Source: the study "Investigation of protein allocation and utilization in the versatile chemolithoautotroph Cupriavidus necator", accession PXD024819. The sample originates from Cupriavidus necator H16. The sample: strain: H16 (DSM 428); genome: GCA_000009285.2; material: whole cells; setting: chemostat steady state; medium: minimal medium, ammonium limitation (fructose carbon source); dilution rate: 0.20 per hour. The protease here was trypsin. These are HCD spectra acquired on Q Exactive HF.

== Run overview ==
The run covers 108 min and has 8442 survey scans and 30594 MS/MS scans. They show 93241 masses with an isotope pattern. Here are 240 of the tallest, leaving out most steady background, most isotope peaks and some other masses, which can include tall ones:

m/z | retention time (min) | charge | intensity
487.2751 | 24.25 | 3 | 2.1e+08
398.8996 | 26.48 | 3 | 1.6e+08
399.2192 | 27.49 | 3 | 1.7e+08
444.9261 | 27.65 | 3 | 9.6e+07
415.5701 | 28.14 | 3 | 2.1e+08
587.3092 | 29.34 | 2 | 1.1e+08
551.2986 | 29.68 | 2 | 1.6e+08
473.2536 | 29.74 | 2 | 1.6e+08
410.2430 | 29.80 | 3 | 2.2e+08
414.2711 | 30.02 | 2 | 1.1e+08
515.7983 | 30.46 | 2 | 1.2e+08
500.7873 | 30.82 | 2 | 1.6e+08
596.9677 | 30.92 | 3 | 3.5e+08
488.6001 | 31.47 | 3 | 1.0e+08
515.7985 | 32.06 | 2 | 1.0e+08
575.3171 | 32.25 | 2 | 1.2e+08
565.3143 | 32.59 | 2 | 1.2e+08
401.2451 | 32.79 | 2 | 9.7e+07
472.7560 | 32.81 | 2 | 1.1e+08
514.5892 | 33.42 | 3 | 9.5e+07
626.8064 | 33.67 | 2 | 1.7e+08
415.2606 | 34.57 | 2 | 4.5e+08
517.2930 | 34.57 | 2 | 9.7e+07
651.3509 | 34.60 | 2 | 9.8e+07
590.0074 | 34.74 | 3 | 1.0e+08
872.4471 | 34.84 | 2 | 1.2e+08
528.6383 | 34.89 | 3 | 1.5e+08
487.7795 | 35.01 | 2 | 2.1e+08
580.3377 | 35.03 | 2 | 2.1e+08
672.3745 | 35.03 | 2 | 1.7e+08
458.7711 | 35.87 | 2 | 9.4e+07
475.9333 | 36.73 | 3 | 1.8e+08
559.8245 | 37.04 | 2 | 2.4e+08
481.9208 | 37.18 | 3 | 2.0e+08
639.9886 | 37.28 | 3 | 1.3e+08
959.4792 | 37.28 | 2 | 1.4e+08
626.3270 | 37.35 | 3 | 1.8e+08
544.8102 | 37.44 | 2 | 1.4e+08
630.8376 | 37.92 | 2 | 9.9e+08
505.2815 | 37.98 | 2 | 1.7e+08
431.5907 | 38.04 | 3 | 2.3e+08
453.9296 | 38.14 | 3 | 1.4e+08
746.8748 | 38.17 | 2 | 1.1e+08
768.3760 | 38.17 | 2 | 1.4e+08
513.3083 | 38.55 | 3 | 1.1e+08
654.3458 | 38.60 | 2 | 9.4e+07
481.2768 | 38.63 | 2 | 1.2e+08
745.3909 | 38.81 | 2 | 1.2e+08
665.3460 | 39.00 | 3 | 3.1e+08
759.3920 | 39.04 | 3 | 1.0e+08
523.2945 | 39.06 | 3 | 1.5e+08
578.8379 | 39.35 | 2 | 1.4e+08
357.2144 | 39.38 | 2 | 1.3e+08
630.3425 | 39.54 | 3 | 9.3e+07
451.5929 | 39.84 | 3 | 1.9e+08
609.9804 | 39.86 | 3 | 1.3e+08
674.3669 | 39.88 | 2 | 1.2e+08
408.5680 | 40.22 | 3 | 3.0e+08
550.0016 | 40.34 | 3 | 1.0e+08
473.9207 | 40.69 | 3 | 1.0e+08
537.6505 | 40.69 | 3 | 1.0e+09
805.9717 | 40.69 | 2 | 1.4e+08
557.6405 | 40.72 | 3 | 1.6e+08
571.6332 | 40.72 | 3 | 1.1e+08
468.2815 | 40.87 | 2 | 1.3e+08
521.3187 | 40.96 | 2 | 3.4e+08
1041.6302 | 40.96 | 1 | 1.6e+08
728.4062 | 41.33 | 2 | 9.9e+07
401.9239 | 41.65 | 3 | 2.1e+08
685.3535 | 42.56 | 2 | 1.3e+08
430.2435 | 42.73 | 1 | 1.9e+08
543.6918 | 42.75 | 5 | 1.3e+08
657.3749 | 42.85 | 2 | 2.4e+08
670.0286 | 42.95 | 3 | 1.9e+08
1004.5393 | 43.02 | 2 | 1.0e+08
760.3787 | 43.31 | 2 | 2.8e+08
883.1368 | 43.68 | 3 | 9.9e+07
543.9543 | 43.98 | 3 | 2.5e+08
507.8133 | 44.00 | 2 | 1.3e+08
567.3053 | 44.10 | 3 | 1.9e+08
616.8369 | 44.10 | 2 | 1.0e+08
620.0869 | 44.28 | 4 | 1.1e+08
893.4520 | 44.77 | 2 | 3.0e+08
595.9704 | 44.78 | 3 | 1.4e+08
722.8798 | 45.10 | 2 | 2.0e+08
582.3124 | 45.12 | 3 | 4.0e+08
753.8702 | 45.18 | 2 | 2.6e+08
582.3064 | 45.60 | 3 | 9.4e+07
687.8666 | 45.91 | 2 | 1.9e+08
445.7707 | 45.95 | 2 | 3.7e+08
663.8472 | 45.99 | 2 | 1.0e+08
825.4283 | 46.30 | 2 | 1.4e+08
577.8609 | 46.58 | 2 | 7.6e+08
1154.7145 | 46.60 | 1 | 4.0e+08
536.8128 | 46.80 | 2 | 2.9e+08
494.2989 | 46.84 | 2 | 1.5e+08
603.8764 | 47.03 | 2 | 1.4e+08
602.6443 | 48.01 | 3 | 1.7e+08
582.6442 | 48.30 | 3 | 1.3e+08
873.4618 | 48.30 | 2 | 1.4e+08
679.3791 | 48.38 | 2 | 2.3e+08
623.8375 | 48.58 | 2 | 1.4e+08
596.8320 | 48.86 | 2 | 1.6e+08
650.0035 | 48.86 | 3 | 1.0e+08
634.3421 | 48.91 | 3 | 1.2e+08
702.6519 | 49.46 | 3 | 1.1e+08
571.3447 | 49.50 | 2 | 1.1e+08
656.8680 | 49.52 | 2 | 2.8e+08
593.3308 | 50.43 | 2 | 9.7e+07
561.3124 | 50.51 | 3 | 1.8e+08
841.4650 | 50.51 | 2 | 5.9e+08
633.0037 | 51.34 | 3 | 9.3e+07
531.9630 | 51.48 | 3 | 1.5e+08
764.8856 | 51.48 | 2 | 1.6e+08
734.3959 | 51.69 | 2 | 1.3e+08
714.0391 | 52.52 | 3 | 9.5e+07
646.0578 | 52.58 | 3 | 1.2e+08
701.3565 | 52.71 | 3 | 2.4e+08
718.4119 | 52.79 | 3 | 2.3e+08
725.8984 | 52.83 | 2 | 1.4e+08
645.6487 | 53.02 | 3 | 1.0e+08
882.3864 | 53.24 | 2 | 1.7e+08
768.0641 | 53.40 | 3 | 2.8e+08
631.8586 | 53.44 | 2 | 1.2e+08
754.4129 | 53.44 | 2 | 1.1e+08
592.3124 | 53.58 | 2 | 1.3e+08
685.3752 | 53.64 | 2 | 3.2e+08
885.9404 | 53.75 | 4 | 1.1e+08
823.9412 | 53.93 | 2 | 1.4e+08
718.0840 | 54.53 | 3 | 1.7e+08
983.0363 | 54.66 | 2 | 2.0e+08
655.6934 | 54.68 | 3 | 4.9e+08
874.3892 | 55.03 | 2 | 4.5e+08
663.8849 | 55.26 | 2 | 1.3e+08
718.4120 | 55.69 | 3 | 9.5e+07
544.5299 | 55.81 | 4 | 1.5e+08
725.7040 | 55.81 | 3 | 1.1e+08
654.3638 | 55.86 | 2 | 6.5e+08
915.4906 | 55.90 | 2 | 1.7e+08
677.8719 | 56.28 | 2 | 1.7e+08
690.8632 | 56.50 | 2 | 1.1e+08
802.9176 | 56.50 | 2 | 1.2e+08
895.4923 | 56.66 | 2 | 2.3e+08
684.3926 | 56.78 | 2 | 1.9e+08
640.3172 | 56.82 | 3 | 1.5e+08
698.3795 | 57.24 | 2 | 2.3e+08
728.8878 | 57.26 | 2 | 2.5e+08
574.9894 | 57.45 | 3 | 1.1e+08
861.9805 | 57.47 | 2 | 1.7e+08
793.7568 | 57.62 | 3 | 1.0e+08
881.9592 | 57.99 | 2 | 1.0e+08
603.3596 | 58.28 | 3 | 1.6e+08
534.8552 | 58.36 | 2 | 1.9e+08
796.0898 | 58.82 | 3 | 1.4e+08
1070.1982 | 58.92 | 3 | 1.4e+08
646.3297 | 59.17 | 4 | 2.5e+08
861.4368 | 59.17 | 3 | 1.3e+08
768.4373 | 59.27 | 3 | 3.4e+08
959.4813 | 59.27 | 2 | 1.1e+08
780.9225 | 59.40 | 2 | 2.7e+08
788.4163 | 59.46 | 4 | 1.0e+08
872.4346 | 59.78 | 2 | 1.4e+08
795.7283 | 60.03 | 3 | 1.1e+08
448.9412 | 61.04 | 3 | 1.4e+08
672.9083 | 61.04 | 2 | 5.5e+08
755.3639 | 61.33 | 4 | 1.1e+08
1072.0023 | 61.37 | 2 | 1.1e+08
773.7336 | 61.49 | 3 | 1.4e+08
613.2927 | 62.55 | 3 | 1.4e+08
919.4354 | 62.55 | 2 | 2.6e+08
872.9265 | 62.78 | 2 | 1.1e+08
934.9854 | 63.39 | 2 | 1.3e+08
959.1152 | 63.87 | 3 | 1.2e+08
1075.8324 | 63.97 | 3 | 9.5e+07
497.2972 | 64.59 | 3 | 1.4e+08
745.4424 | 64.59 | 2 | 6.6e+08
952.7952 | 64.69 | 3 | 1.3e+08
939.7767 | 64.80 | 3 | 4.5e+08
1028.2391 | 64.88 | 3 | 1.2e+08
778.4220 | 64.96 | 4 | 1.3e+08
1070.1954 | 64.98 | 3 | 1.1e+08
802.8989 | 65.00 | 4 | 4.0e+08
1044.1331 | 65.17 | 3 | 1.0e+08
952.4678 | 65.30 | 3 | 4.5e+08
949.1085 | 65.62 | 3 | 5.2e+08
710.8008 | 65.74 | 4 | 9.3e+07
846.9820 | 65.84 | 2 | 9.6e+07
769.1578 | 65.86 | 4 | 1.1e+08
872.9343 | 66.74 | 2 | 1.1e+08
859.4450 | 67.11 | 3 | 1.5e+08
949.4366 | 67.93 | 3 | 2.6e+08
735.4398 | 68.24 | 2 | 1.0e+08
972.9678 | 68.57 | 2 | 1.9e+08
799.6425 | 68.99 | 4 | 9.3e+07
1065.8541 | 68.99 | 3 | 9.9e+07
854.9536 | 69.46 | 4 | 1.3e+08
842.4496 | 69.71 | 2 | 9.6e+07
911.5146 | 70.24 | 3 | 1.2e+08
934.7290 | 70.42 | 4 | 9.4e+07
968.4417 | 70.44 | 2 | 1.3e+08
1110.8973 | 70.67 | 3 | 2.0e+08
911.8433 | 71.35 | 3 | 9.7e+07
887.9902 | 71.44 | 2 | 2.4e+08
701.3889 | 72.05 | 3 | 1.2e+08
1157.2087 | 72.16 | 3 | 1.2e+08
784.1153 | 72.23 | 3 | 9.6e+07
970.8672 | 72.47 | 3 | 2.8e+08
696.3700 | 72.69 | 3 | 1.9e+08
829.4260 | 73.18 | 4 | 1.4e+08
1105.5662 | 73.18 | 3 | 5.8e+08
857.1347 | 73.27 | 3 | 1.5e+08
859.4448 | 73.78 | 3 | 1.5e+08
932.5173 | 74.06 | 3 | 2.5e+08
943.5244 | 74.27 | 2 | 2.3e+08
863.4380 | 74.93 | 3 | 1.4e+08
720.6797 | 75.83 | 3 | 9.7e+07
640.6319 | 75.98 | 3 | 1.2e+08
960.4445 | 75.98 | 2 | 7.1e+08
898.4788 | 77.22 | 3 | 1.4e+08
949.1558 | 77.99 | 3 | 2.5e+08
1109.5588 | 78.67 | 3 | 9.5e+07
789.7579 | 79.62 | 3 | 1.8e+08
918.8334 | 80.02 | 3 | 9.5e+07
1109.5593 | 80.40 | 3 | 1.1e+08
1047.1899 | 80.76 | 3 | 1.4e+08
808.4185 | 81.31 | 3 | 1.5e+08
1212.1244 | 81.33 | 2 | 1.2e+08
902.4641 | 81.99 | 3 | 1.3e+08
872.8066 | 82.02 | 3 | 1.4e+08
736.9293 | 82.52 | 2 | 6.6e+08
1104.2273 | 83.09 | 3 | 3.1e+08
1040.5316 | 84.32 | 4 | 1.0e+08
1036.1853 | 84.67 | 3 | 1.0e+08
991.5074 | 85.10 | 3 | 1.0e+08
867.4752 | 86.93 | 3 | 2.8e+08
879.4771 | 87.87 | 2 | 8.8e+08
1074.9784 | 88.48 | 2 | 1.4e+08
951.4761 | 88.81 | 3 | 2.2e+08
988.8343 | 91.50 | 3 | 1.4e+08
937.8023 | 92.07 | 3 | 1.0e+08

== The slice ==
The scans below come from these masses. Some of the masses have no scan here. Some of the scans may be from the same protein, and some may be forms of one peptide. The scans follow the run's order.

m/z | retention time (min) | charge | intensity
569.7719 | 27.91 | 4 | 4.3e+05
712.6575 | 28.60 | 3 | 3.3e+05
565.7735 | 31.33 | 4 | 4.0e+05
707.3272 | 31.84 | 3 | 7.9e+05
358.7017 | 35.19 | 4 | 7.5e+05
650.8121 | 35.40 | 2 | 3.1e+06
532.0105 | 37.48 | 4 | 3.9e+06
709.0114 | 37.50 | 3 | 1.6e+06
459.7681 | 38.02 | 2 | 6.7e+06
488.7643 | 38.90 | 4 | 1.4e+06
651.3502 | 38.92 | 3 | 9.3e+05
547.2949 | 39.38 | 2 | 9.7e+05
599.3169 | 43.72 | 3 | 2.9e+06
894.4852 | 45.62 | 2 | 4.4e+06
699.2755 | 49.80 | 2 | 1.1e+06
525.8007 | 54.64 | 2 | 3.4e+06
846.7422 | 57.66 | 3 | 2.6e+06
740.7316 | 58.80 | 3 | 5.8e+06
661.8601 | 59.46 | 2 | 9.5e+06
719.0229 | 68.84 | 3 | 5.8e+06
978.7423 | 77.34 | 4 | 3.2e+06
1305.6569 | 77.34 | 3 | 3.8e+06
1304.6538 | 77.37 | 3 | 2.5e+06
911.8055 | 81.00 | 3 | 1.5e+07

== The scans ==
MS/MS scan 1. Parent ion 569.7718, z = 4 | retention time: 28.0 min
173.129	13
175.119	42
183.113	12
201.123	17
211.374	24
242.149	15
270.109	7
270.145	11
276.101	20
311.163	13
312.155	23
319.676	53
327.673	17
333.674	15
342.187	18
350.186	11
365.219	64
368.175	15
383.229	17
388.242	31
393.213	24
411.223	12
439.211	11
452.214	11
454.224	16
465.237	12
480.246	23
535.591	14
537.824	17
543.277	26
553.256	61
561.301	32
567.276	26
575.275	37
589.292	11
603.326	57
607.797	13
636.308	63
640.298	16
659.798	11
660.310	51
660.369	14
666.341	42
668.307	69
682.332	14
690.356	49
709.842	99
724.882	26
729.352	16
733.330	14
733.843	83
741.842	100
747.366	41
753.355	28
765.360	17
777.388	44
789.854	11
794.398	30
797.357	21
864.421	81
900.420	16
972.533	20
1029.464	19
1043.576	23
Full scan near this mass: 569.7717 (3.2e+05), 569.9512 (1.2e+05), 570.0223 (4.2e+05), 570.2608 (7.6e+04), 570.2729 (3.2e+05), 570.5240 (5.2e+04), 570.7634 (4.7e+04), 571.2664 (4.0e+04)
Proposed peptide: VMHANIQFGENQVM(+15.99)ASDGRR (prob. 0.99)
From: VOC family protein (H16_B1645, Q0K0P4)
Peak labels:
  741.842 y13(2+)
  709.842 y13-CH4SO(2+)
  668.307 y12(2+)
  636.308 y12-CH4SO(2+)
  553.256 b5
  666.341 b6
  175.119 y1
  575.275 y10(2+)
  388.242 y3
  794.398 b7
  543.277 y10-CH4SO(2+)
  797.357 y14-NH3(2+)
  454.224 y8(2+)
  333.674 b6(2+)
  368.175 b3
  733.330 y13-NH3(2+)
  659.798 y12-NH3(2+)
  439.211 b4

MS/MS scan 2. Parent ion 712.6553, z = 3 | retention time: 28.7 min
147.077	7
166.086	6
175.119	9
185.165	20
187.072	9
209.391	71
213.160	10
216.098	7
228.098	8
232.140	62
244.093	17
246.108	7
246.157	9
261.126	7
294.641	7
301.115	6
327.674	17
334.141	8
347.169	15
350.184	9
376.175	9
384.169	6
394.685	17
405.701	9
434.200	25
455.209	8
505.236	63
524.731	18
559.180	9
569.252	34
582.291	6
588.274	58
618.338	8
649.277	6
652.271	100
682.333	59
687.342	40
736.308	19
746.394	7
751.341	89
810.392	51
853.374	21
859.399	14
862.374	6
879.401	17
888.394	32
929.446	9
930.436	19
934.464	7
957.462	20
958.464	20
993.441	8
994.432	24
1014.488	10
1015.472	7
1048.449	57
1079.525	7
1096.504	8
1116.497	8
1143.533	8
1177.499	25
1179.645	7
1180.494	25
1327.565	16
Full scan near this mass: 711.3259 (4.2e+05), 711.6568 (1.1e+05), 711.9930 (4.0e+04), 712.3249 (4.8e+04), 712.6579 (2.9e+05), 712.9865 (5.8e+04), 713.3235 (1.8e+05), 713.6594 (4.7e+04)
Proposed peptide: VM(+15.99)HANIQFGENQVM(+15.99)ASDGR (prob. 0.99)
From: VOC family protein (H16_B1645, Q0K0P4)
Peak labels:
  652.271 y6
  751.341 y7
  505.236 y5
  232.140 y2
  682.333 b6
  588.274 y6-CH4SO
  810.392 b7
  687.342 y7-CH4SO
  569.252 b5
  434.200 y4
  958.464 b8 13C
  957.462 b8
  244.093 internal EN
  879.401 y8
  347.169 y3
  1014.488 b9
  187.072 internal GE
  929.446 y9-CH4SO
  405.701 b7(2+)
  376.175 y7(2+)
  175.119 y1
  618.338 b6-CH4SO
  1143.533 b10
  455.209 b4
  993.441 y9
  334.141 internal FGE
  746.394 b7-CH4SO
  1079.525 b10-CH4SO
  216.098 internal EN-CO
  862.374 y8-NH3
  384.169 b3
  301.115 internal GEN

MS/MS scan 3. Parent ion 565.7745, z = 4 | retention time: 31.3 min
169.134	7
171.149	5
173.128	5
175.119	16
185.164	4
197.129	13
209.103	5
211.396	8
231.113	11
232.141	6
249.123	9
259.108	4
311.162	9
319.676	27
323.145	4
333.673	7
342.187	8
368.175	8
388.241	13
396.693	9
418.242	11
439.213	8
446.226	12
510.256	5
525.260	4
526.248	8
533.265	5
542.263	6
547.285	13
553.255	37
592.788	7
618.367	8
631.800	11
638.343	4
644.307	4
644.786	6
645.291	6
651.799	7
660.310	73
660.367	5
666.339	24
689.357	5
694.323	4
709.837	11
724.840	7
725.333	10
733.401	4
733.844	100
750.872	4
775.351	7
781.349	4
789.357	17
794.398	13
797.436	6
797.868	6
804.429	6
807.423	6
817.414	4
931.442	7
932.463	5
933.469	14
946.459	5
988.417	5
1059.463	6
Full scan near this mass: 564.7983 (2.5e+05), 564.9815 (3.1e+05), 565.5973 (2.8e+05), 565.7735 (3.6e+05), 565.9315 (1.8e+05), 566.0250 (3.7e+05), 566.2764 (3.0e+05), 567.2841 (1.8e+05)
Compared with scan 1, the neutral mass is about 15.99 Da lighter. The peaks in common include scan 1's b3, b4, b5, b6, b6(2+), b7, y1 and y3. Moved by the same mass, divided by the ion's charge: that scan's y8(2+) to 446.226, y12(2+) to 660.310, y13(2+) to 733.844.
Proposed peptide: VMHANIQFGENQVMASDGRR (prob. 0.99)
From: VOC family protein (H16_B1645, Q0K0P4)
Peak labels:
  733.844 y13(2+)
  660.310 y12(2+)
  553.255 b5
  666.339 b6
  789.357 y14-NH3(2+)
  175.119 y1
  388.241 y3
  794.398 b7
  446.226 y8(2+)
  631.800 y11(2+)
  725.333 y13-NH3(2+)
  396.693 y7(2+)
  368.175 b3
  439.213 b4
  651.799 y12-NH3(2+)
  333.673 b6(2+)
  775.351 y7-NH3
  724.840 y13-H2O(2+)
  797.868 y14(2+)
  510.256 y9(2+)
  209.103 internal HA
  525.260 a5
  323.145 internal HAN
  638.343 a6
  644.307 y6-NH3
Likely co-fragmented peptide: EFSFTHEQAAESVGR, 3+, precursor 565.60. Ions: y2 232.141, y4 418.242, y5 547.285, y7 689.357, y8 817.414, y9 946.459

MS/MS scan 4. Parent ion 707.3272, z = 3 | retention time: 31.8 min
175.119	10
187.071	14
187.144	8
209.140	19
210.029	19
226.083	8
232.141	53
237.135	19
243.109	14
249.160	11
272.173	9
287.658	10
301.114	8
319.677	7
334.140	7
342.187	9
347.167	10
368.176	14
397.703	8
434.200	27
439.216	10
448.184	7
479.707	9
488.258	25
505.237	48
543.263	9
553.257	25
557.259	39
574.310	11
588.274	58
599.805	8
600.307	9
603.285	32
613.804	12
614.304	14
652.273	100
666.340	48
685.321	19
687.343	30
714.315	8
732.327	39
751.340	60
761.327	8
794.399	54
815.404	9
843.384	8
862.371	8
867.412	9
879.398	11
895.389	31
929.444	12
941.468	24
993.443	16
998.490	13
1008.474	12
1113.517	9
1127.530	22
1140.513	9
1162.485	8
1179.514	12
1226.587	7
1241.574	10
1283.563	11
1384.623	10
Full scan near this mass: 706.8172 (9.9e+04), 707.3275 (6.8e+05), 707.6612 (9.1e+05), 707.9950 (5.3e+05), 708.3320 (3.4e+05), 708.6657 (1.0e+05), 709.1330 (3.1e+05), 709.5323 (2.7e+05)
Relative to scan 2, the neutral mass is about 15.98 Da lighter. Recurring here: scan 2's y2, y3, y4, y5, y6, y7, y8 and y9. Moved by the same mass: scan 2's b3 to 368.176, b4 to 439.216, b5 to 553.257, b6 to 666.340, b7 to 794.399.
Proposed peptide: VMHANIQFGENQVM(+15.99)ASDGR (prob. 0.99)
From: VOC family protein (H16_B1645, Q0K0P4)
Peak labels:
  652.273 y6
  751.340 y7
  588.274 y6-CH4SO
  794.399 b7
  232.141 y2
  505.237 y5
  666.340 b6
  687.343 y7-CH4SO
  434.200 y4
  553.257 b5
  941.468 b8
  1127.530 b10
  685.321 b12(2+)
  993.443 y9
  243.109 internal NQ
  368.176 b3
  187.071 internal GE
  998.490 b9
  929.444 y9-CH4SO
  1179.514 y11
  879.398 y8
  175.119 y1
  439.216 b4
  1241.574 b11
  347.167 y3
  815.404 y8-CH4SO
  862.371 y8-NH3
  301.114 internal GEN
  1162.485 y11-NH3
  397.703 b7(2+)
  334.140 internal FGE
  448.184 internal FGEN

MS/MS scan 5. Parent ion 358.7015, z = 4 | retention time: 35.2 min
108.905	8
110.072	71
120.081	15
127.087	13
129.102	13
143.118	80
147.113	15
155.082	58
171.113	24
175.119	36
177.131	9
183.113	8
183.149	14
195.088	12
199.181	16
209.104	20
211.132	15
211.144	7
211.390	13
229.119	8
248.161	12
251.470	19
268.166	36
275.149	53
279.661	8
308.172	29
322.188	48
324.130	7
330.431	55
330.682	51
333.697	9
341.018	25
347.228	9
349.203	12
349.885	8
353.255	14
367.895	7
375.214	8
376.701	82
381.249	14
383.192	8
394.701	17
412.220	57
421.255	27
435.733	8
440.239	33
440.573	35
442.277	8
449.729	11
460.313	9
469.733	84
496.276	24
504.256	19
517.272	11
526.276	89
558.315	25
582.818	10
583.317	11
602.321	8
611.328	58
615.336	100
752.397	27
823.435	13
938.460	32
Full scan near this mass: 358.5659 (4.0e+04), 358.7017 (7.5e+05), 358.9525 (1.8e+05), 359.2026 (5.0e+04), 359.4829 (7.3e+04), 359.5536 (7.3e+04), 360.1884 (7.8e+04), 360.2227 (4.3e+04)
Proposed peptide: VPAIPLWVSM(+15.99)FR (prob. 0.30); alternatively something else (prob. 0.70)
From: TRAP-type transporter, periplasmic component (CNECB9_4920029, A0A1K0IND3), if the peptide is right
Peak labels:
  526.276 y8(2+)
  322.188 y2
  175.119 y1
  268.166 b3
  120.081 immonium F
  353.255 a4
  381.249 b4
  517.272 y8-H2O(2+)
  583.317 y9(2+) 13C
  582.818 y9(2+)

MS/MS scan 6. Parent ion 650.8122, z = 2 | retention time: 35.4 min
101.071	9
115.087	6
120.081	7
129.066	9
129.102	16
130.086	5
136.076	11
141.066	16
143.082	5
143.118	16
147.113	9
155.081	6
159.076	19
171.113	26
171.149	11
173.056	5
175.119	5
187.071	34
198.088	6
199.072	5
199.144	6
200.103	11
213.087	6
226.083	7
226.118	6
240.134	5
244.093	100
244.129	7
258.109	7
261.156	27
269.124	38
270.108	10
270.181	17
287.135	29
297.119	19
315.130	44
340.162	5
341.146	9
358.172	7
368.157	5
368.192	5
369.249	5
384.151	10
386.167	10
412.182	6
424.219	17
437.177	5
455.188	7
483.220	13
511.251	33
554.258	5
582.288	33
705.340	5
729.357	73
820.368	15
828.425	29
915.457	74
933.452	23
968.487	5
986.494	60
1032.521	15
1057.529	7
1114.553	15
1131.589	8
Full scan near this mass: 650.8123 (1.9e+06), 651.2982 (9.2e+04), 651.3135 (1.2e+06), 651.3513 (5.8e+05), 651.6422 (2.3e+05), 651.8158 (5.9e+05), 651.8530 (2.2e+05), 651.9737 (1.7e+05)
Proposed peptide: ADGAASVFASYNK (prob. 0.99)
From: DUF411 domain-containing protein (H16_A1333, Q0KBZ8)
Peak labels:
  244.093 b3
  915.457 y8
  729.357 y6
  986.494 y9
  315.130 b4
  187.071 b2
  582.288 y5
  511.251 y4
  287.135 a4
  828.425 y7
  261.156 y2
  159.076 a2
  297.119 b4-H2O
  424.219 y3
  129.102 y1-H2O
  1114.553 y11
  200.103 internal GAA
  136.076 immonium Y
  386.167 b5
  147.113 y1
  101.071 internal GA-CO
  129.066 internal GA
  120.081 immonium F
  455.188 b6-H2O
  1057.529 y10
  358.172 a5
  226.083 b3-H2O
  244.129 y2-NH3
  115.087 internal AA-CO
  554.258 b7-H2O
  130.086 y1-NH3
  968.487 y9-H2O
  368.157 b5-H2O
  143.082 internal AA
  173.056 internal DG
Likely co-fragmented peptide: AVVVLDENDTVK, 2+, precursor 651.35. Ions: b2 171.113, b3 270.181, b4 369.249, y6 705.340, y7 820.368, y8 933.452, y9 1032.521, y10 1131.589

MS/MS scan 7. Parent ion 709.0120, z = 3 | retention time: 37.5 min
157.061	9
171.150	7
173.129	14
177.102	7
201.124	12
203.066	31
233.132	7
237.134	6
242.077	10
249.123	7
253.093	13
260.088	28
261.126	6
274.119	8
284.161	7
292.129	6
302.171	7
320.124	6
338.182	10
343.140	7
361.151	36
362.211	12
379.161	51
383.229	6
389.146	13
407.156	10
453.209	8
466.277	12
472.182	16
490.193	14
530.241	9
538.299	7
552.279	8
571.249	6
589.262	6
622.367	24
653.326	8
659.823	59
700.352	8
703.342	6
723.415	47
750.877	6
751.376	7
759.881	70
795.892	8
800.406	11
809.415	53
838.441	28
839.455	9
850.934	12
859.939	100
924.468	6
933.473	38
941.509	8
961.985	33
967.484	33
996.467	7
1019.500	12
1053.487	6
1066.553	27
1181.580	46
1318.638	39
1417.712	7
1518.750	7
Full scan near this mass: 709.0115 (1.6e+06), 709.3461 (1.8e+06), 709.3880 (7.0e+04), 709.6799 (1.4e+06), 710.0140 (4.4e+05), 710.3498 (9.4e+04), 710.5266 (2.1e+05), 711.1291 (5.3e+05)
Proposed peptide: SN(+0.98)GFTVTVHDVEDTGVYRK (prob. 0.98)
From: DUF411 domain-containing protein (H16_A1333, Q0KBZ8)
Peak labels:
  859.939 y15(2+)
  759.881 y13(2+)
  659.823 y11(2+)
  809.415 y14(2+)
  379.161 a4
  723.415 y6
  1181.580 y10
  1318.638 y11
  933.473 y16(2+)
  967.484 y8
  961.985 y17(2+)
  203.066 b2
  260.088 b3
  838.441 y7
  1066.553 y9
  622.367 y5
  173.129 internal TV-CO
  490.193 b5-H2O
  389.146 b4-H2O
  253.093 internal HD
  466.277 y3
  201.124 internal TV
  1019.500 y18(2+)
  362.211 y6(2+)
  850.934 y15-H2O(2+)
  800.406 y14-H2O(2+)
  407.156 b4
  338.182 internal TVH
  242.077 b3-H2O
  530.241 b10(2+)
  453.209 internal TVHD
  700.352 y12-H2O(2+)
  1417.712 y12
  284.161 internal TVT-H2O
  1518.750 y13
  249.123 internal FT
  751.376 y13-H2O(2+) 13C
  302.171 internal TVT
  924.468 y16-H2O(2+)
  320.124 internal N(+0.98)GF
  703.342 precursor-NH3(3+)
  750.877 y13-H2O(2+)
  589.262 b6-H2O
  237.134 internal VH

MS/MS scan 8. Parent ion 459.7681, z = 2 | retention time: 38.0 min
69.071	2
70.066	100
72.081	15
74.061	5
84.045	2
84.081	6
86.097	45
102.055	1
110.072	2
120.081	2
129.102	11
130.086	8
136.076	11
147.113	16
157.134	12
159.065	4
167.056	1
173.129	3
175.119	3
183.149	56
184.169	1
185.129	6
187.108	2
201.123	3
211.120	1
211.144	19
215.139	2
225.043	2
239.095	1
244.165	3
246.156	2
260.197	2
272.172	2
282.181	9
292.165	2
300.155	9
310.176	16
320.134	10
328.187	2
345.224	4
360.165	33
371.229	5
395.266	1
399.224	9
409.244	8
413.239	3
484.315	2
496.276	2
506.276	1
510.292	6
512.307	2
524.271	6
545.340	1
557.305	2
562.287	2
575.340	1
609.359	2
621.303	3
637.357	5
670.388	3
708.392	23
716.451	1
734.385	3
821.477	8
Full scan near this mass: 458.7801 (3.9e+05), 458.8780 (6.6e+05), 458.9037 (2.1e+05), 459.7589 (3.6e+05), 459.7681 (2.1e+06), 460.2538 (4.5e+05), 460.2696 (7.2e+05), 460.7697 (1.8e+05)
Proposed peptide: PLAIDVYK (prob. 0.99)
From: DUF411 domain-containing protein (H16_A1333, Q0KBZ8)
Peak labels:
  70.066 immonium P
  183.149 a2
  86.097 immonium L/I
  708.392 y6
  211.144 b2
  310.176 y2
  147.113 y1
  72.081 immonium V
  157.134 internal LA-CO
  129.102 y1-H2O
  136.076 immonium Y
  300.155 internal AID
  282.181 b3
  399.224 internal AIDV
  821.477 y7
  409.244 y3
  130.086 y1-NH3
  524.271 y4
  185.129 internal LA
  510.292 b5
  84.081 immonium K-NH3
  637.357 y5
  413.239 internal LAID
  328.187 internal IDV
  292.165 y2-H2O
  609.359 b6
  395.266 b4

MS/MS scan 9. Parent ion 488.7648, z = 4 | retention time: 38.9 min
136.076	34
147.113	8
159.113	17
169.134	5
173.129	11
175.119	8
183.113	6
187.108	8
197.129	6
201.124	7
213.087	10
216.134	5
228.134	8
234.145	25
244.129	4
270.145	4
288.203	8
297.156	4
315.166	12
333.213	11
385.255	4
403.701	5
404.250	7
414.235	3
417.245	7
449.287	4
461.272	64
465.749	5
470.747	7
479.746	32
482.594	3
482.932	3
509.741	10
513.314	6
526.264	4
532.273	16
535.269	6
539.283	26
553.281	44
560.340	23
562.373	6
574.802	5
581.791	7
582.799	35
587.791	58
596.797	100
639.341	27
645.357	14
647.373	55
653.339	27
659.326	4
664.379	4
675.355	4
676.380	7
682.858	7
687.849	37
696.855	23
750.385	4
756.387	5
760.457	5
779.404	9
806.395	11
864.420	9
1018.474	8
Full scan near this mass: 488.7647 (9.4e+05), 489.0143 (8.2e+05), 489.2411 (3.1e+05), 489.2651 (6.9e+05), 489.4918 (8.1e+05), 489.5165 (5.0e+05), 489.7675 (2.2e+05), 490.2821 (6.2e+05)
Proposed peptide: RGERPAFSGFSLSVGAVSK (prob. 0.99)
From: VOC family protein (H16_B1645, Q0K0P4)
Peak labels:
  596.797 b11(2+)
  461.272 y5
  587.791 b11-H2O(2+)
  647.373 y7
  553.281 b10(2+)
  687.849 b13-H2O(2+)
  479.746 b9(2+)
  653.339 b12(2+)
  234.145 y2
  560.340 y6
  696.855 b13(2+)
  159.113 internal SV-CO
  315.166 internal SVGA
  173.129 internal SL-CO
  333.213 y3
  147.113 y1
  228.134 internal VGA
  187.108 internal SV
  201.124 internal SL
  404.250 y4
  183.113 internal SL-H2O
  216.134 y2-H2O
  760.457 y8
  244.129 internal SVG

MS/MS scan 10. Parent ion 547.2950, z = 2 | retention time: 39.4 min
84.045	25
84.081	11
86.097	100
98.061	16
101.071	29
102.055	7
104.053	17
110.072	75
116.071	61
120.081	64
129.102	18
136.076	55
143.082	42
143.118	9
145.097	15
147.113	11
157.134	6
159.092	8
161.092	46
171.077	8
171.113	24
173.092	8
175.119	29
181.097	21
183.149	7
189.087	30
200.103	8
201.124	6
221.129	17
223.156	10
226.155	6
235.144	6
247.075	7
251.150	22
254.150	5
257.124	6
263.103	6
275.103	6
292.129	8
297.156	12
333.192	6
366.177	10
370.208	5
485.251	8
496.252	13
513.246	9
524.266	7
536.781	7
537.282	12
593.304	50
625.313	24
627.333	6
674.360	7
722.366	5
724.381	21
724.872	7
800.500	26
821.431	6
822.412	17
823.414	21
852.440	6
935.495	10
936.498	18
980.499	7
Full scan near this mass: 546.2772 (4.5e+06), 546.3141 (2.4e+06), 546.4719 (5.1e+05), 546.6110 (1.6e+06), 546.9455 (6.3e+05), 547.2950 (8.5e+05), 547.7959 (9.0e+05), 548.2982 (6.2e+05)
Proposed peptide: LGAQVTFAMR (prob. 0.95)
From: VOC family protein (H16_B1645, Q0K0P4)
Peak labels:
  86.097 immonium L/I
  120.081 immonium F
  101.071 immonium Q
  175.119 y1
  84.045 immonium Q-NH3
  625.313 y5
  171.113 b2
  724.381 y6
  104.053 immonium M
  143.118 a2
  980.499 y9
  524.266 y4
  257.124 internal GAQ
  852.440 y7
  370.208 b4

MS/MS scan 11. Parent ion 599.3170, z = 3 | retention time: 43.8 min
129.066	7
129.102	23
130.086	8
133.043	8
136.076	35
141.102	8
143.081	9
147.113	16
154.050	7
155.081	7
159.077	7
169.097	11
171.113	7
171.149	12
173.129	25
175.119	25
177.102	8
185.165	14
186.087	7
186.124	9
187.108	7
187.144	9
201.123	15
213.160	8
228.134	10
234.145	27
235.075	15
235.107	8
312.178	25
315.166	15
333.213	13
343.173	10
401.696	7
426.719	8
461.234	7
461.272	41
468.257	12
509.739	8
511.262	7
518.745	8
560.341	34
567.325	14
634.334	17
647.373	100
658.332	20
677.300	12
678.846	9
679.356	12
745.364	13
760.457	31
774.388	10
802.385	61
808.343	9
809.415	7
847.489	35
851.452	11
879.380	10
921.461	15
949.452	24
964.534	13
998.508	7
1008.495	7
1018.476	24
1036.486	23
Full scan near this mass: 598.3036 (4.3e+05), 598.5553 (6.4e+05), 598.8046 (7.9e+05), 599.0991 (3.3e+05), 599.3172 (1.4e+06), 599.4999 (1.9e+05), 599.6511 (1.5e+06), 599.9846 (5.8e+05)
Compared with scan 9, this peptide measures about 156.10 Da lighter. Recurring here: scan 9's y1, y2, y3, y5, y6, y7 and y8. Shifted by that mass, divided by the ion's charge: that scan's b9(2+) to 401.696 (b8(2+) here), b11(2+) to 518.745 (b10(2+) here).
Proposed peptide: GERPAFSGFSLSVGAVSK (prob. 0.99)
From: VOC family protein (H16_B1645, Q0K0P4)
Peak labels:
  647.373 y7
  802.385 b8
  461.272 y5
  847.489 y9
  560.341 y6
  760.457 y8
  234.145 y2
  173.129 internal SL-CO
  949.452 b9
  1018.476 b10-H2O
  1036.486 b10
  129.102 y1-H2O
  658.332 b6
  634.334 y13-H2O(2+)
  147.113 y1
  921.461 a9
  315.166 internal SVGA
  201.123 internal SL
  745.364 b7
  333.213 y3
  169.097 internal PA
  228.134 internal VGA
  774.388 a8
  343.173 b3
  509.739 b10-H2O(2+)
  130.086 y1-NH3
  141.102 internal PA-CO
  235.107 internal FS
  518.745 b10(2+)
  187.108 internal SV
  1008.495 a10
  511.262 b5
  159.077 a2
  129.066 internal GA
  401.696 b8(2+)
  171.113 internal AV

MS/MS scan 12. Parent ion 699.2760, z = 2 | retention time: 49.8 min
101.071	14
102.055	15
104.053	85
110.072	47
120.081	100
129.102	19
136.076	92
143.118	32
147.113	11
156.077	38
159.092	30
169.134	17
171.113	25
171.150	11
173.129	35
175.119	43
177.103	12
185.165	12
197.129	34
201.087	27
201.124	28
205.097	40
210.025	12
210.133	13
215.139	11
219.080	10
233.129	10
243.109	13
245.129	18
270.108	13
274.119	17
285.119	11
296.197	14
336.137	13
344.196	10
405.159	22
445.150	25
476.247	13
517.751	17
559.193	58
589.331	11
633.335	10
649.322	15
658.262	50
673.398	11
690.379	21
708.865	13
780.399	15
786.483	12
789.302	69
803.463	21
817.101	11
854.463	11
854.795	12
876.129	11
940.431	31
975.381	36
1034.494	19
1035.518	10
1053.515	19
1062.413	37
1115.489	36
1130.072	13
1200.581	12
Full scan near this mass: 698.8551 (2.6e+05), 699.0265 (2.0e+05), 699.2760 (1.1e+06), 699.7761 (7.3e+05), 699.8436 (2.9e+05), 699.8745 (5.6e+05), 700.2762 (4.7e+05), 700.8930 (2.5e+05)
Proposed peptide: FGMSWMVNC(+57.02)EH (prob. 0.99)
From: VOC family protein (H16_B1645, Q0K0P4)
Peak labels:
  120.081 immonium F
  104.053 immonium M
  789.302 y6
  559.193 y4
  658.262 y5
  110.072 immonium H
  205.097 b2
  156.077 y1
  1062.413 y8
  975.381 y7
  159.092 immonium W
  445.150 y3
  405.159 b4-H2O
  274.119 internal SW
  102.055 immonium E
  336.137 b3
  177.103 a2
  285.119 y2
  219.080 internal MS

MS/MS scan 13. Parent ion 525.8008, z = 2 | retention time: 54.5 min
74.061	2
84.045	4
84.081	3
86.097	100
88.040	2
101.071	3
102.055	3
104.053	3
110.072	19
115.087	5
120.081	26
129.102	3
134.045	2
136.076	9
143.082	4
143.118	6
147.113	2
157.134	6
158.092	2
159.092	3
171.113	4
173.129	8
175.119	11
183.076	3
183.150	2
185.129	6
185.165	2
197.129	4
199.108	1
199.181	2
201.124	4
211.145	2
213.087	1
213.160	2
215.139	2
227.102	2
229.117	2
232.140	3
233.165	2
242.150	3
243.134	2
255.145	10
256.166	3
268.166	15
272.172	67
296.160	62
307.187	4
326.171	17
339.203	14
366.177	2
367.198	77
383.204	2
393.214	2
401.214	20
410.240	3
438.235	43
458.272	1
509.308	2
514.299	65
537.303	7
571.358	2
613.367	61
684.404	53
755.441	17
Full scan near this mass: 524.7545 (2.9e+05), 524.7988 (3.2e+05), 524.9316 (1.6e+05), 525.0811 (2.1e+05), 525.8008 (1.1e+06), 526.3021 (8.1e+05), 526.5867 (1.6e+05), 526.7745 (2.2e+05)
Proposed peptide: (-17.03)-QALAAVIEPR (prob. 0.99)
From: Cell division protein FtsA (ftsA, Q0K6M8)
Peak labels:
  86.097 immonium L/I
  367.198 b4
  272.172 y2
  514.299 y4
  296.160 b3
  613.367 y5
  684.404 y6
  438.235 b5
  401.214 y3
  755.441 y7
  268.166 a3
  339.203 a4
  175.119 y1
  255.145 y2-NH3
  537.303 b6
  185.129 internal AL
  143.118 internal AV-CO
  157.134 internal AL-CO
  115.087 internal AA-CO
  143.082 internal AA
  171.113 internal AV
  84.045 a1
  307.187 y5(2+)
  410.240 a5
  242.150 internal AAV
  256.166 internal ALA
  102.055 immonium E
  183.076 b2
  101.071 immonium Q
  227.102 internal EP
  185.165 internal VI-CO
  383.204 y3-H2O
  213.160 internal VI
  158.092 y1-NH3
  215.139 internal IE-CO
  509.308 a6
  243.134 internal IE
  199.108 internal EP-CO

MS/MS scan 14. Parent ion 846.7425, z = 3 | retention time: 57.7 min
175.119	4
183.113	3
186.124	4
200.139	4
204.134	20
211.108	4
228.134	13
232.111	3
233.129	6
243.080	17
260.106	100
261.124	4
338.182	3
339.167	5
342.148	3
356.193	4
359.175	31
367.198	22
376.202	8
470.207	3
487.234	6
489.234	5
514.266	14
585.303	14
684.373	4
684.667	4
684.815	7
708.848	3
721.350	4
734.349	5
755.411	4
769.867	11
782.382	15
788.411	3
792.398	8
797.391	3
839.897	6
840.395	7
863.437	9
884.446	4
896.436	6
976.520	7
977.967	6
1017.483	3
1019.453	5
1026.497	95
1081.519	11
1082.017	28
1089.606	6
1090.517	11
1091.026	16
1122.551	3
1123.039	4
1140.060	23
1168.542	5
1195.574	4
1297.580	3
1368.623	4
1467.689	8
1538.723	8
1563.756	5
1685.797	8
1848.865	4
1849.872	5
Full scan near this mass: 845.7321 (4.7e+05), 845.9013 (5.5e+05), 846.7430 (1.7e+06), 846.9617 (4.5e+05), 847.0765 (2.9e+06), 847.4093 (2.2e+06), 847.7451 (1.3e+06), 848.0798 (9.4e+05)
Proposed peptide: MQVQPYLDFGGRFDEAVAFYGK (prob. 0.99)
From: VOC family protein (H16_B1645, Q0K0P4)
Peak labels:
  260.106 b2
  1026.497 y18(2+)
  359.175 b3
  1082.017 y19-NH3(2+)
  1140.060 y20(2+)
  367.198 y3
  204.134 y2
  243.080 b2-NH3
  1091.026 y19(2+) 13C
  782.382 y14(2+)
  514.266 y4
  585.303 y5
  228.134 internal QV
  1081.519 y19-H2O(2+)
  1090.517 y19(2+)
  840.395 y15(2+) 13C
  977.967 y17(2+)
  487.234 b4
  839.897 y15(2+)
  896.436 y16(2+)
  233.129 internal PY-CO
  489.234 internal PYLD
  1563.756 y14
  261.124 internal PY
  884.446 y8
  1195.574 y21-NH3(2+)
  356.193 internal QVQ
  200.139 internal QV-CO
  684.373 y6
  755.411 y7
  186.124 y2-H2O
  470.207 b4-NH3
  232.111 a2
  1017.483 y18-H2O(2+)
  708.848 y13(2+)
  342.148 b3-NH3

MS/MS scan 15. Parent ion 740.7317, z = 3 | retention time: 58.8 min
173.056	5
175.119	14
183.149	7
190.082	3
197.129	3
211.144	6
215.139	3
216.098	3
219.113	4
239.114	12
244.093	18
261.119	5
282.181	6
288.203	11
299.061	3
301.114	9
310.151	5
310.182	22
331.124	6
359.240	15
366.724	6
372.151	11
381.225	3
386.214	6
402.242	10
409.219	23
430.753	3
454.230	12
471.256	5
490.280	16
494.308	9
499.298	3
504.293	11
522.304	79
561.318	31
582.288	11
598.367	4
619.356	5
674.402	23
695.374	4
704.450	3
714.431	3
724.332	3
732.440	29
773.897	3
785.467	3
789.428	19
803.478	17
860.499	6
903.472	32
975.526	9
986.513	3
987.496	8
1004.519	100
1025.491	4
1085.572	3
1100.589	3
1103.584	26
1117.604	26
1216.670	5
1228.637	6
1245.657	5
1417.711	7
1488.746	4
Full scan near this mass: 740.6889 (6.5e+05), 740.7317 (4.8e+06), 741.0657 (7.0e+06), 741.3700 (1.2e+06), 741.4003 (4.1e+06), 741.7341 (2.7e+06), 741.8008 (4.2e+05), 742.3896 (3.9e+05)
Proposed peptide: HTAVIPIAGDQITNDIAMALR (prob. 0.99)
From: Cell division protein FtsA (ftsA, Q0K6M8)
Peak labels:
  1004.519 y9
  522.304 b5
  903.472 y8
  561.318 y5
  732.440 b7
  1103.584 b11
  1117.604 y10
  409.219 b4
  674.402 y6
  310.182 b6(2+)
  789.428 y7
  244.093 internal DQ
  803.478 b8
  490.280 y4
  359.240 y3
  175.119 y1
  454.230 internal PIAGD
  239.114 b2
  504.293 b5-H2O
  288.203 y2
  582.288 internal PIAGDQ
  372.151 internal AGDQ
  402.242 b8(2+)
  494.308 a5
  975.526 b10
  301.114 internal GDQ
  987.496 y9-NH3
  1417.711 y13
  183.149 internal IP-CO
  282.181 internal PIA
  366.724 b7(2+)
  386.214 y7-H2O(2+)
  860.499 b9
  331.124 internal TND
  211.144 internal IP
  1228.637 y11-NH3
  1216.670 b12
  173.056 internal GD
  1245.657 y11
  619.356 b6
  310.151 b3
  1488.746 y14
  216.098 internal TN
  381.225 a4
  714.431 b7-H2O
  197.129 internal IT-H2O
  773.897 b15(2+)
  430.753 b9(2+)
  1085.572 b11-H2O
  215.139 internal IT
  986.513 y9-H2O
  785.467 b8-H2O
  704.450 a7

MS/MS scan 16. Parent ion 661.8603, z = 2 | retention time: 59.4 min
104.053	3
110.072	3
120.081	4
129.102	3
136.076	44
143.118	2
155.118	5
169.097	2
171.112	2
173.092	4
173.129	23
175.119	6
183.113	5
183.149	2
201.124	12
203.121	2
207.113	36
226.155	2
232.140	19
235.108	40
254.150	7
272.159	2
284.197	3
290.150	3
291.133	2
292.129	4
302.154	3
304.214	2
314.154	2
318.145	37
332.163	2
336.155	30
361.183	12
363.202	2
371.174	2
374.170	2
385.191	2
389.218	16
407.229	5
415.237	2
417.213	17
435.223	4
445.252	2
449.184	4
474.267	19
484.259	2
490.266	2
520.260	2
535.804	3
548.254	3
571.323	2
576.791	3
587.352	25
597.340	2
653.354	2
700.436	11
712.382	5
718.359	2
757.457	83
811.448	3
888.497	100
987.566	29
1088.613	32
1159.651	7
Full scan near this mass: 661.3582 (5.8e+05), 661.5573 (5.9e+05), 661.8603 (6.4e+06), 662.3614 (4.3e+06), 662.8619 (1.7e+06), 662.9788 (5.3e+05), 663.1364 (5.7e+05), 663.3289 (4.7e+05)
Proposed peptide: YATVMGLLLEGR (prob. 0.99)
From: Cell division protein FtsA (ftsA, Q0K6M8)
Peak labels:
  888.497 y8
  757.457 y7
  136.076 immonium Y
  235.108 b2
  318.145 b3-H2O
  207.113 a2
  1088.613 y10
  336.155 b3
  987.566 y9
  587.352 y5
  173.129 internal TV-CO
  474.267 y4
  232.140 y2
  417.213 b4-H2O
  201.124 internal TV
  361.183 y3
  700.436 y6
  1159.651 y11
  254.150 internal ATV-H2O
  175.119 y1
  183.113 internal TV-H2O
  407.229 a4
  173.092 internal AT
  435.223 b4
  548.254 b5-H2O
  104.053 immonium M
  535.804 y10-H2O(2+)
  284.197 internal GLL
  302.154 internal MGL
  143.118 internal GL-CO
  314.154 internal TVM-H2O
  272.159 internal ATV
  653.354 precursor-NH3(2+)
  718.359 b7-H2O
  571.323 y11-H2O(2+)
  415.237 internal MGLL
  171.112 internal GL
  332.163 internal TVM

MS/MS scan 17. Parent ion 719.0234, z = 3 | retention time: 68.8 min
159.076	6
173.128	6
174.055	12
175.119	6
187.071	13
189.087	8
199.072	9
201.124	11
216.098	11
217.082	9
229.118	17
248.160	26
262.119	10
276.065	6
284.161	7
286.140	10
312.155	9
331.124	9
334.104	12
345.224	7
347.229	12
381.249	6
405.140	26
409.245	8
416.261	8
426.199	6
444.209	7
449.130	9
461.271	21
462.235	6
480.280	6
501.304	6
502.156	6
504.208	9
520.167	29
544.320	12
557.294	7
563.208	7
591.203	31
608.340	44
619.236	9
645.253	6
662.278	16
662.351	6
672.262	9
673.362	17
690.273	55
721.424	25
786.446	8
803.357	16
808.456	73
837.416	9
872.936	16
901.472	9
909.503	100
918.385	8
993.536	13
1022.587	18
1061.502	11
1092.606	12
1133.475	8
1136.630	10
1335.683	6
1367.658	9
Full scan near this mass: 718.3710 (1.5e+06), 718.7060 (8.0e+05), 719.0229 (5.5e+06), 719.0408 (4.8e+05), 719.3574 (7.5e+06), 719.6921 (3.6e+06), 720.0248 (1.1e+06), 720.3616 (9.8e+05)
Proposed peptide: no peptide assigned

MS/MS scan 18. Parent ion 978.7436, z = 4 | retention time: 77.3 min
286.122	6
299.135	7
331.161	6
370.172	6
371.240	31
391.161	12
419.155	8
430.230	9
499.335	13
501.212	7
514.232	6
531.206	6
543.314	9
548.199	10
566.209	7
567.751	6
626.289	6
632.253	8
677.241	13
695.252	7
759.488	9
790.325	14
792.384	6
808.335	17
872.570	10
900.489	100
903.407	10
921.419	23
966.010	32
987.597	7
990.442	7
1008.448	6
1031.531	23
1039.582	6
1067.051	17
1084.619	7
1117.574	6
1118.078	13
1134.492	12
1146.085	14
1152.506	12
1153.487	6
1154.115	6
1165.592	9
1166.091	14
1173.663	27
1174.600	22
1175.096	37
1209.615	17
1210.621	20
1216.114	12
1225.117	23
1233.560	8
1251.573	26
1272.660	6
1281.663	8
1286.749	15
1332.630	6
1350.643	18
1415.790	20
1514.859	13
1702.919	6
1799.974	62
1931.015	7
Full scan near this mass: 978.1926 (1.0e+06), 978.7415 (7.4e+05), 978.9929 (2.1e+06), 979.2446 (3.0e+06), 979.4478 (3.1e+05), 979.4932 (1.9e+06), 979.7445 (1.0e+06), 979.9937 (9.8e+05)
Proposed peptide: ESGYEELLSSGVVITGGTAMMPGMVELGEDIFLKPVR (prob. 0.99)
From: Cell division protein FtsA (ftsA, Q0K6M8)
Peak labels:
  900.489 y16(2+)
  1799.974 y16
  1175.096 y22(2+) 13C
  966.010 y17(2+)
  371.240 y3
  1173.663 y10
  1251.573 b12
  1031.531 y18(2+)
  921.419 b8
  1225.117 y23(2+)
  1174.600 y22(2+)
  1415.790 y12
  1350.643 b13
  808.335 b7
  1067.051 y19(2+)
  1286.749 y11
  1166.091 y22-NH3(2+)
  1146.085 y21(2+)
  790.325 b7-H2O
  677.241 b6-H2O
  1514.859 y13
  499.335 y4
  1118.078 y20(2+) 13C
  1134.492 b11-H2O
  1216.114 y23-H2O(2+)
  1152.506 b11
  903.407 b8-H2O
  548.199 b5-H2O
  872.570 y7
  759.488 y6
  1165.592 y22-H2O(2+)
  419.155 b4-H2O
  1281.663 y24(2+)
  1233.560 b12-H2O
  990.442 b9-H2O
  1931.015 y17
  695.252 b6
  987.597 y8
  566.209 b5
  1008.448 b9
  1702.919 y15
  1272.660 y24-H2O(2+)
  331.161 internal SSGV
  1117.574 y20(2+)
  1332.630 b13-H2O
  514.232 internal PGMVE
  286.122 internal MPG

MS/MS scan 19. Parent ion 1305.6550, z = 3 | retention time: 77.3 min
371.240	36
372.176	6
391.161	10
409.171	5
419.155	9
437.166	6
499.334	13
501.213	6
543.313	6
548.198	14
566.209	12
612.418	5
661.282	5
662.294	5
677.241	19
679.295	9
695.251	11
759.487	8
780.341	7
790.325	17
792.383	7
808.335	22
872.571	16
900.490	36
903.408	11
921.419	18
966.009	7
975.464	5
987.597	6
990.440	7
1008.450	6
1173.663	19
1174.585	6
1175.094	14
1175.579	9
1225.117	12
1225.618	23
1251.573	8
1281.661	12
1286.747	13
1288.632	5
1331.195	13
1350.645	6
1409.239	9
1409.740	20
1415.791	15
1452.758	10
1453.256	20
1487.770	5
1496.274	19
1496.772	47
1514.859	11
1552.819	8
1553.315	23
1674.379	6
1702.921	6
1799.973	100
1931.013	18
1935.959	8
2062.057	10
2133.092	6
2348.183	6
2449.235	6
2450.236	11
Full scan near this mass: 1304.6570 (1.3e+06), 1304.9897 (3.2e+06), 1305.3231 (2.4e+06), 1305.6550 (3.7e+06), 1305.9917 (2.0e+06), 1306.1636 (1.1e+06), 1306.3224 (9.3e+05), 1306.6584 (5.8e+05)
Proposed peptide: ESGYEELLSSGVVITGGTAMMPGMVELGEDIFLKPVR via the M+3 peak (prob. 0.99)
From: Cell division protein FtsA (ftsA, Q0K6M8)
Peak labels:
  1799.973 y16
  1496.772 y29(2+) 13C
  900.490 y16(2+)
  371.240 y3
  1553.315 y30(2+) 13C
  1225.618 y23(2+) 13C
  808.335 b7
  1453.256 y28(2+) 13C
  1409.740 y27(2+) 13C
  1173.663 y10
  1496.274 y29(2+)
  677.241 b6-H2O
  921.419 b8
  1931.013 y17
  790.325 b7-H2O
  872.571 y7
  1415.791 y12
  548.198 b5-H2O
  1175.094 y22(2+) 13C
  1331.195 y25(2+)
  499.334 y4
  1286.747 y11
  1281.661 y24(2+)
  566.209 b5
  1225.117 y23(2+)
  1514.859 y13
  2450.236 y23 13C
  903.408 b8-H2O
  695.251 b6
  2062.057 y18
  1452.758 y28(2+)
  1409.239 y27(2+)
  419.155 b4-H2O
  759.487 y6
  1251.573 b12
  1552.819 y30(2+)
  966.009 y17(2+)
  990.440 b9-H2O
  780.341 a7
  372.176 internal EEL
  1702.921 y15
  2449.235 y23
  437.166 b4
  1350.645 b13
  2133.092 y19
  2348.183 y22
  1008.450 b9
  987.597 y8
  1174.585 y22(2+)
  409.171 a4
  612.418 y5
  1487.770 y29-NH3(2+)

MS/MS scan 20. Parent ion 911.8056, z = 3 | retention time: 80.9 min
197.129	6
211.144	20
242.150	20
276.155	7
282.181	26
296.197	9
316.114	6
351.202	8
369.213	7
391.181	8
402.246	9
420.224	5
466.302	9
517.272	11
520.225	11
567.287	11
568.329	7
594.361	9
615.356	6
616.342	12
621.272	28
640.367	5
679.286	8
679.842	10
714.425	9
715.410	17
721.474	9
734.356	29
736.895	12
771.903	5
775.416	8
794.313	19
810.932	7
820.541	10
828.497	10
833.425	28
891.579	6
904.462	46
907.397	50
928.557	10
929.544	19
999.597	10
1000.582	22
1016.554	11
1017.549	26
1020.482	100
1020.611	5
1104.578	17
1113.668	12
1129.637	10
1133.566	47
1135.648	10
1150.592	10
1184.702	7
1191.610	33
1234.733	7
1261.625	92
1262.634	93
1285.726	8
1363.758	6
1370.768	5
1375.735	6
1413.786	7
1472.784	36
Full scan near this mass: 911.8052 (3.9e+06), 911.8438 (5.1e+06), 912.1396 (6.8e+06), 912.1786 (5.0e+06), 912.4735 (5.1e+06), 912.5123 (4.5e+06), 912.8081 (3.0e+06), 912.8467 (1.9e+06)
Proposed peptide: C(+39.99)GLEVHDLILQPLASSLAVLTEDEK (prob. 0.70); alternatively something else (prob. 0.30)
From: Cell division protein FtsA (ftsA, Q0K6M8), if the peptide is right
Peak labels:
  1020.482 b9
  1262.634 b11 13C
  1261.625 b11
  907.397 b8
  1133.566 b10
  904.462 y8
  1472.784 y14
  1191.610 y11
  734.356 y6
  621.272 y5
  833.425 y7
  282.181 internal PLA
  1017.549 y9
  211.144 internal PL
  242.150 internal LQ
  794.313 b7
  1104.578 y10
  736.895 y14(2+)
  520.225 y4
  567.287 b10(2+)
  679.842 b12(2+)
  391.181 y3
  679.286 b6
  369.213 internal PLAS
  276.155 y2
  1375.735 y13
  771.903 b14(2+)

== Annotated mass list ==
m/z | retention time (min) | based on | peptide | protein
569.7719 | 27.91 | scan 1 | VMHANIQFGENQVM(+15.99)ASDGRR | VOC family protein (Q0K0P4)
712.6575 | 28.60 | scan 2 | VM(+15.99)HANIQFGENQVM(+15.99)ASDGR | VOC family protein (Q0K0P4)
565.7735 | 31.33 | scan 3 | VMHANIQFGENQVMASDGRR | VOC family protein (Q0K0P4)
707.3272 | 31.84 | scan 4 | VMHANIQFGENQVM(+15.99)ASDGR | VOC family protein (Q0K0P4)
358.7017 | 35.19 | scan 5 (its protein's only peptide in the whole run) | VPAIPLWVSM(+15.99)FR (only a guess) | TRAP-type transporter, periplasmic component (A0A1K0IND3), if the peptide is right (rests on one peptide)
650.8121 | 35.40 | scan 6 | ADGAASVFASYNK | DUF411 domain-containing protein (Q0KBZ8)
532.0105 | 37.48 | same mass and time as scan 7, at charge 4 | SN(+0.98)GFTVTVHDVEDTGVYRK | DUF411 domain-containing protein (Q0KBZ8)
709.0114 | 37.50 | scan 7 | SN(+0.98)GFTVTVHDVEDTGVYRK | DUF411 domain-containing protein (Q0KBZ8)
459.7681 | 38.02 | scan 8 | PLAIDVYK | DUF411 domain-containing protein (Q0KBZ8)
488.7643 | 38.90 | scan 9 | RGERPAFSGFSLSVGAVSK | VOC family protein (Q0K0P4)
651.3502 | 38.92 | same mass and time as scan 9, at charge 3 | RGERPAFSGFSLSVGAVSK | VOC family protein (Q0K0P4)
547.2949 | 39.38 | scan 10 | LGAQVTFAMR | VOC family protein (Q0K0P4)
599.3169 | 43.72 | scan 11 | GERPAFSGFSLSVGAVSK | VOC family protein (Q0K0P4)
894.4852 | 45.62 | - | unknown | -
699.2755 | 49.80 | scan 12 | FGMSWMVNC(+57.02)EH | VOC family protein (Q0K0P4)
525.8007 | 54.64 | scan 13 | (-17.03)-QALAAVIEPR | ftsA
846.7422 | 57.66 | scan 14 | MQVQPYLDFGGRFDEAVAFYGK | VOC family protein (Q0K0P4)
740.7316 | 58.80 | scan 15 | HTAVIPIAGDQITNDIAMALR | ftsA
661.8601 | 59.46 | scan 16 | YATVMGLLLEGR | ftsA
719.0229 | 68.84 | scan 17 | unknown | -
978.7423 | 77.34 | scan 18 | ESGYEELLSSGVVITGGTAMMPGMVELGEDIFLKPVR | ftsA
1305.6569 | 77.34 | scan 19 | ESGYEELLSSGVVITGGTAMMPGMVELGEDIFLKPVR via the M+3 peak | ftsA
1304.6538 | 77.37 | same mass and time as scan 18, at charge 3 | ESGYEELLSSGVVITGGTAMMPGMVELGEDIFLKPVR | ftsA
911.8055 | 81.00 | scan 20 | C(+39.99)GLEVHDLILQPLASSLAVLTEDEK (uncertain) | ftsA, if the peptide is right

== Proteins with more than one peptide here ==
- Scans 1, 2, 3, 4, 9, 10, 11, 12 and 14: 7 peptides of VOC family protein (H16_B1645, Q0K0P4). These scans cover residues 1-22, 24-33, 53-90 and 126-136 of its 136 residues.
- Scans 6, 7 and 8: 3 peptides of DUF411 domain-containing protein (H16_A1333, Q0KBZ8). These scans cover residues 33-40, 56-74 and 145-157 of its 160 residues.
- Scans 13, 15, 16, 18 and 19: 4 peptides of Cell division protein FtsA (ftsA, Q0K6M8). These scans cover residues 227-247, 290-299, 313-349 and 368-379 of its 410 residues. Scan 20 may belong here too.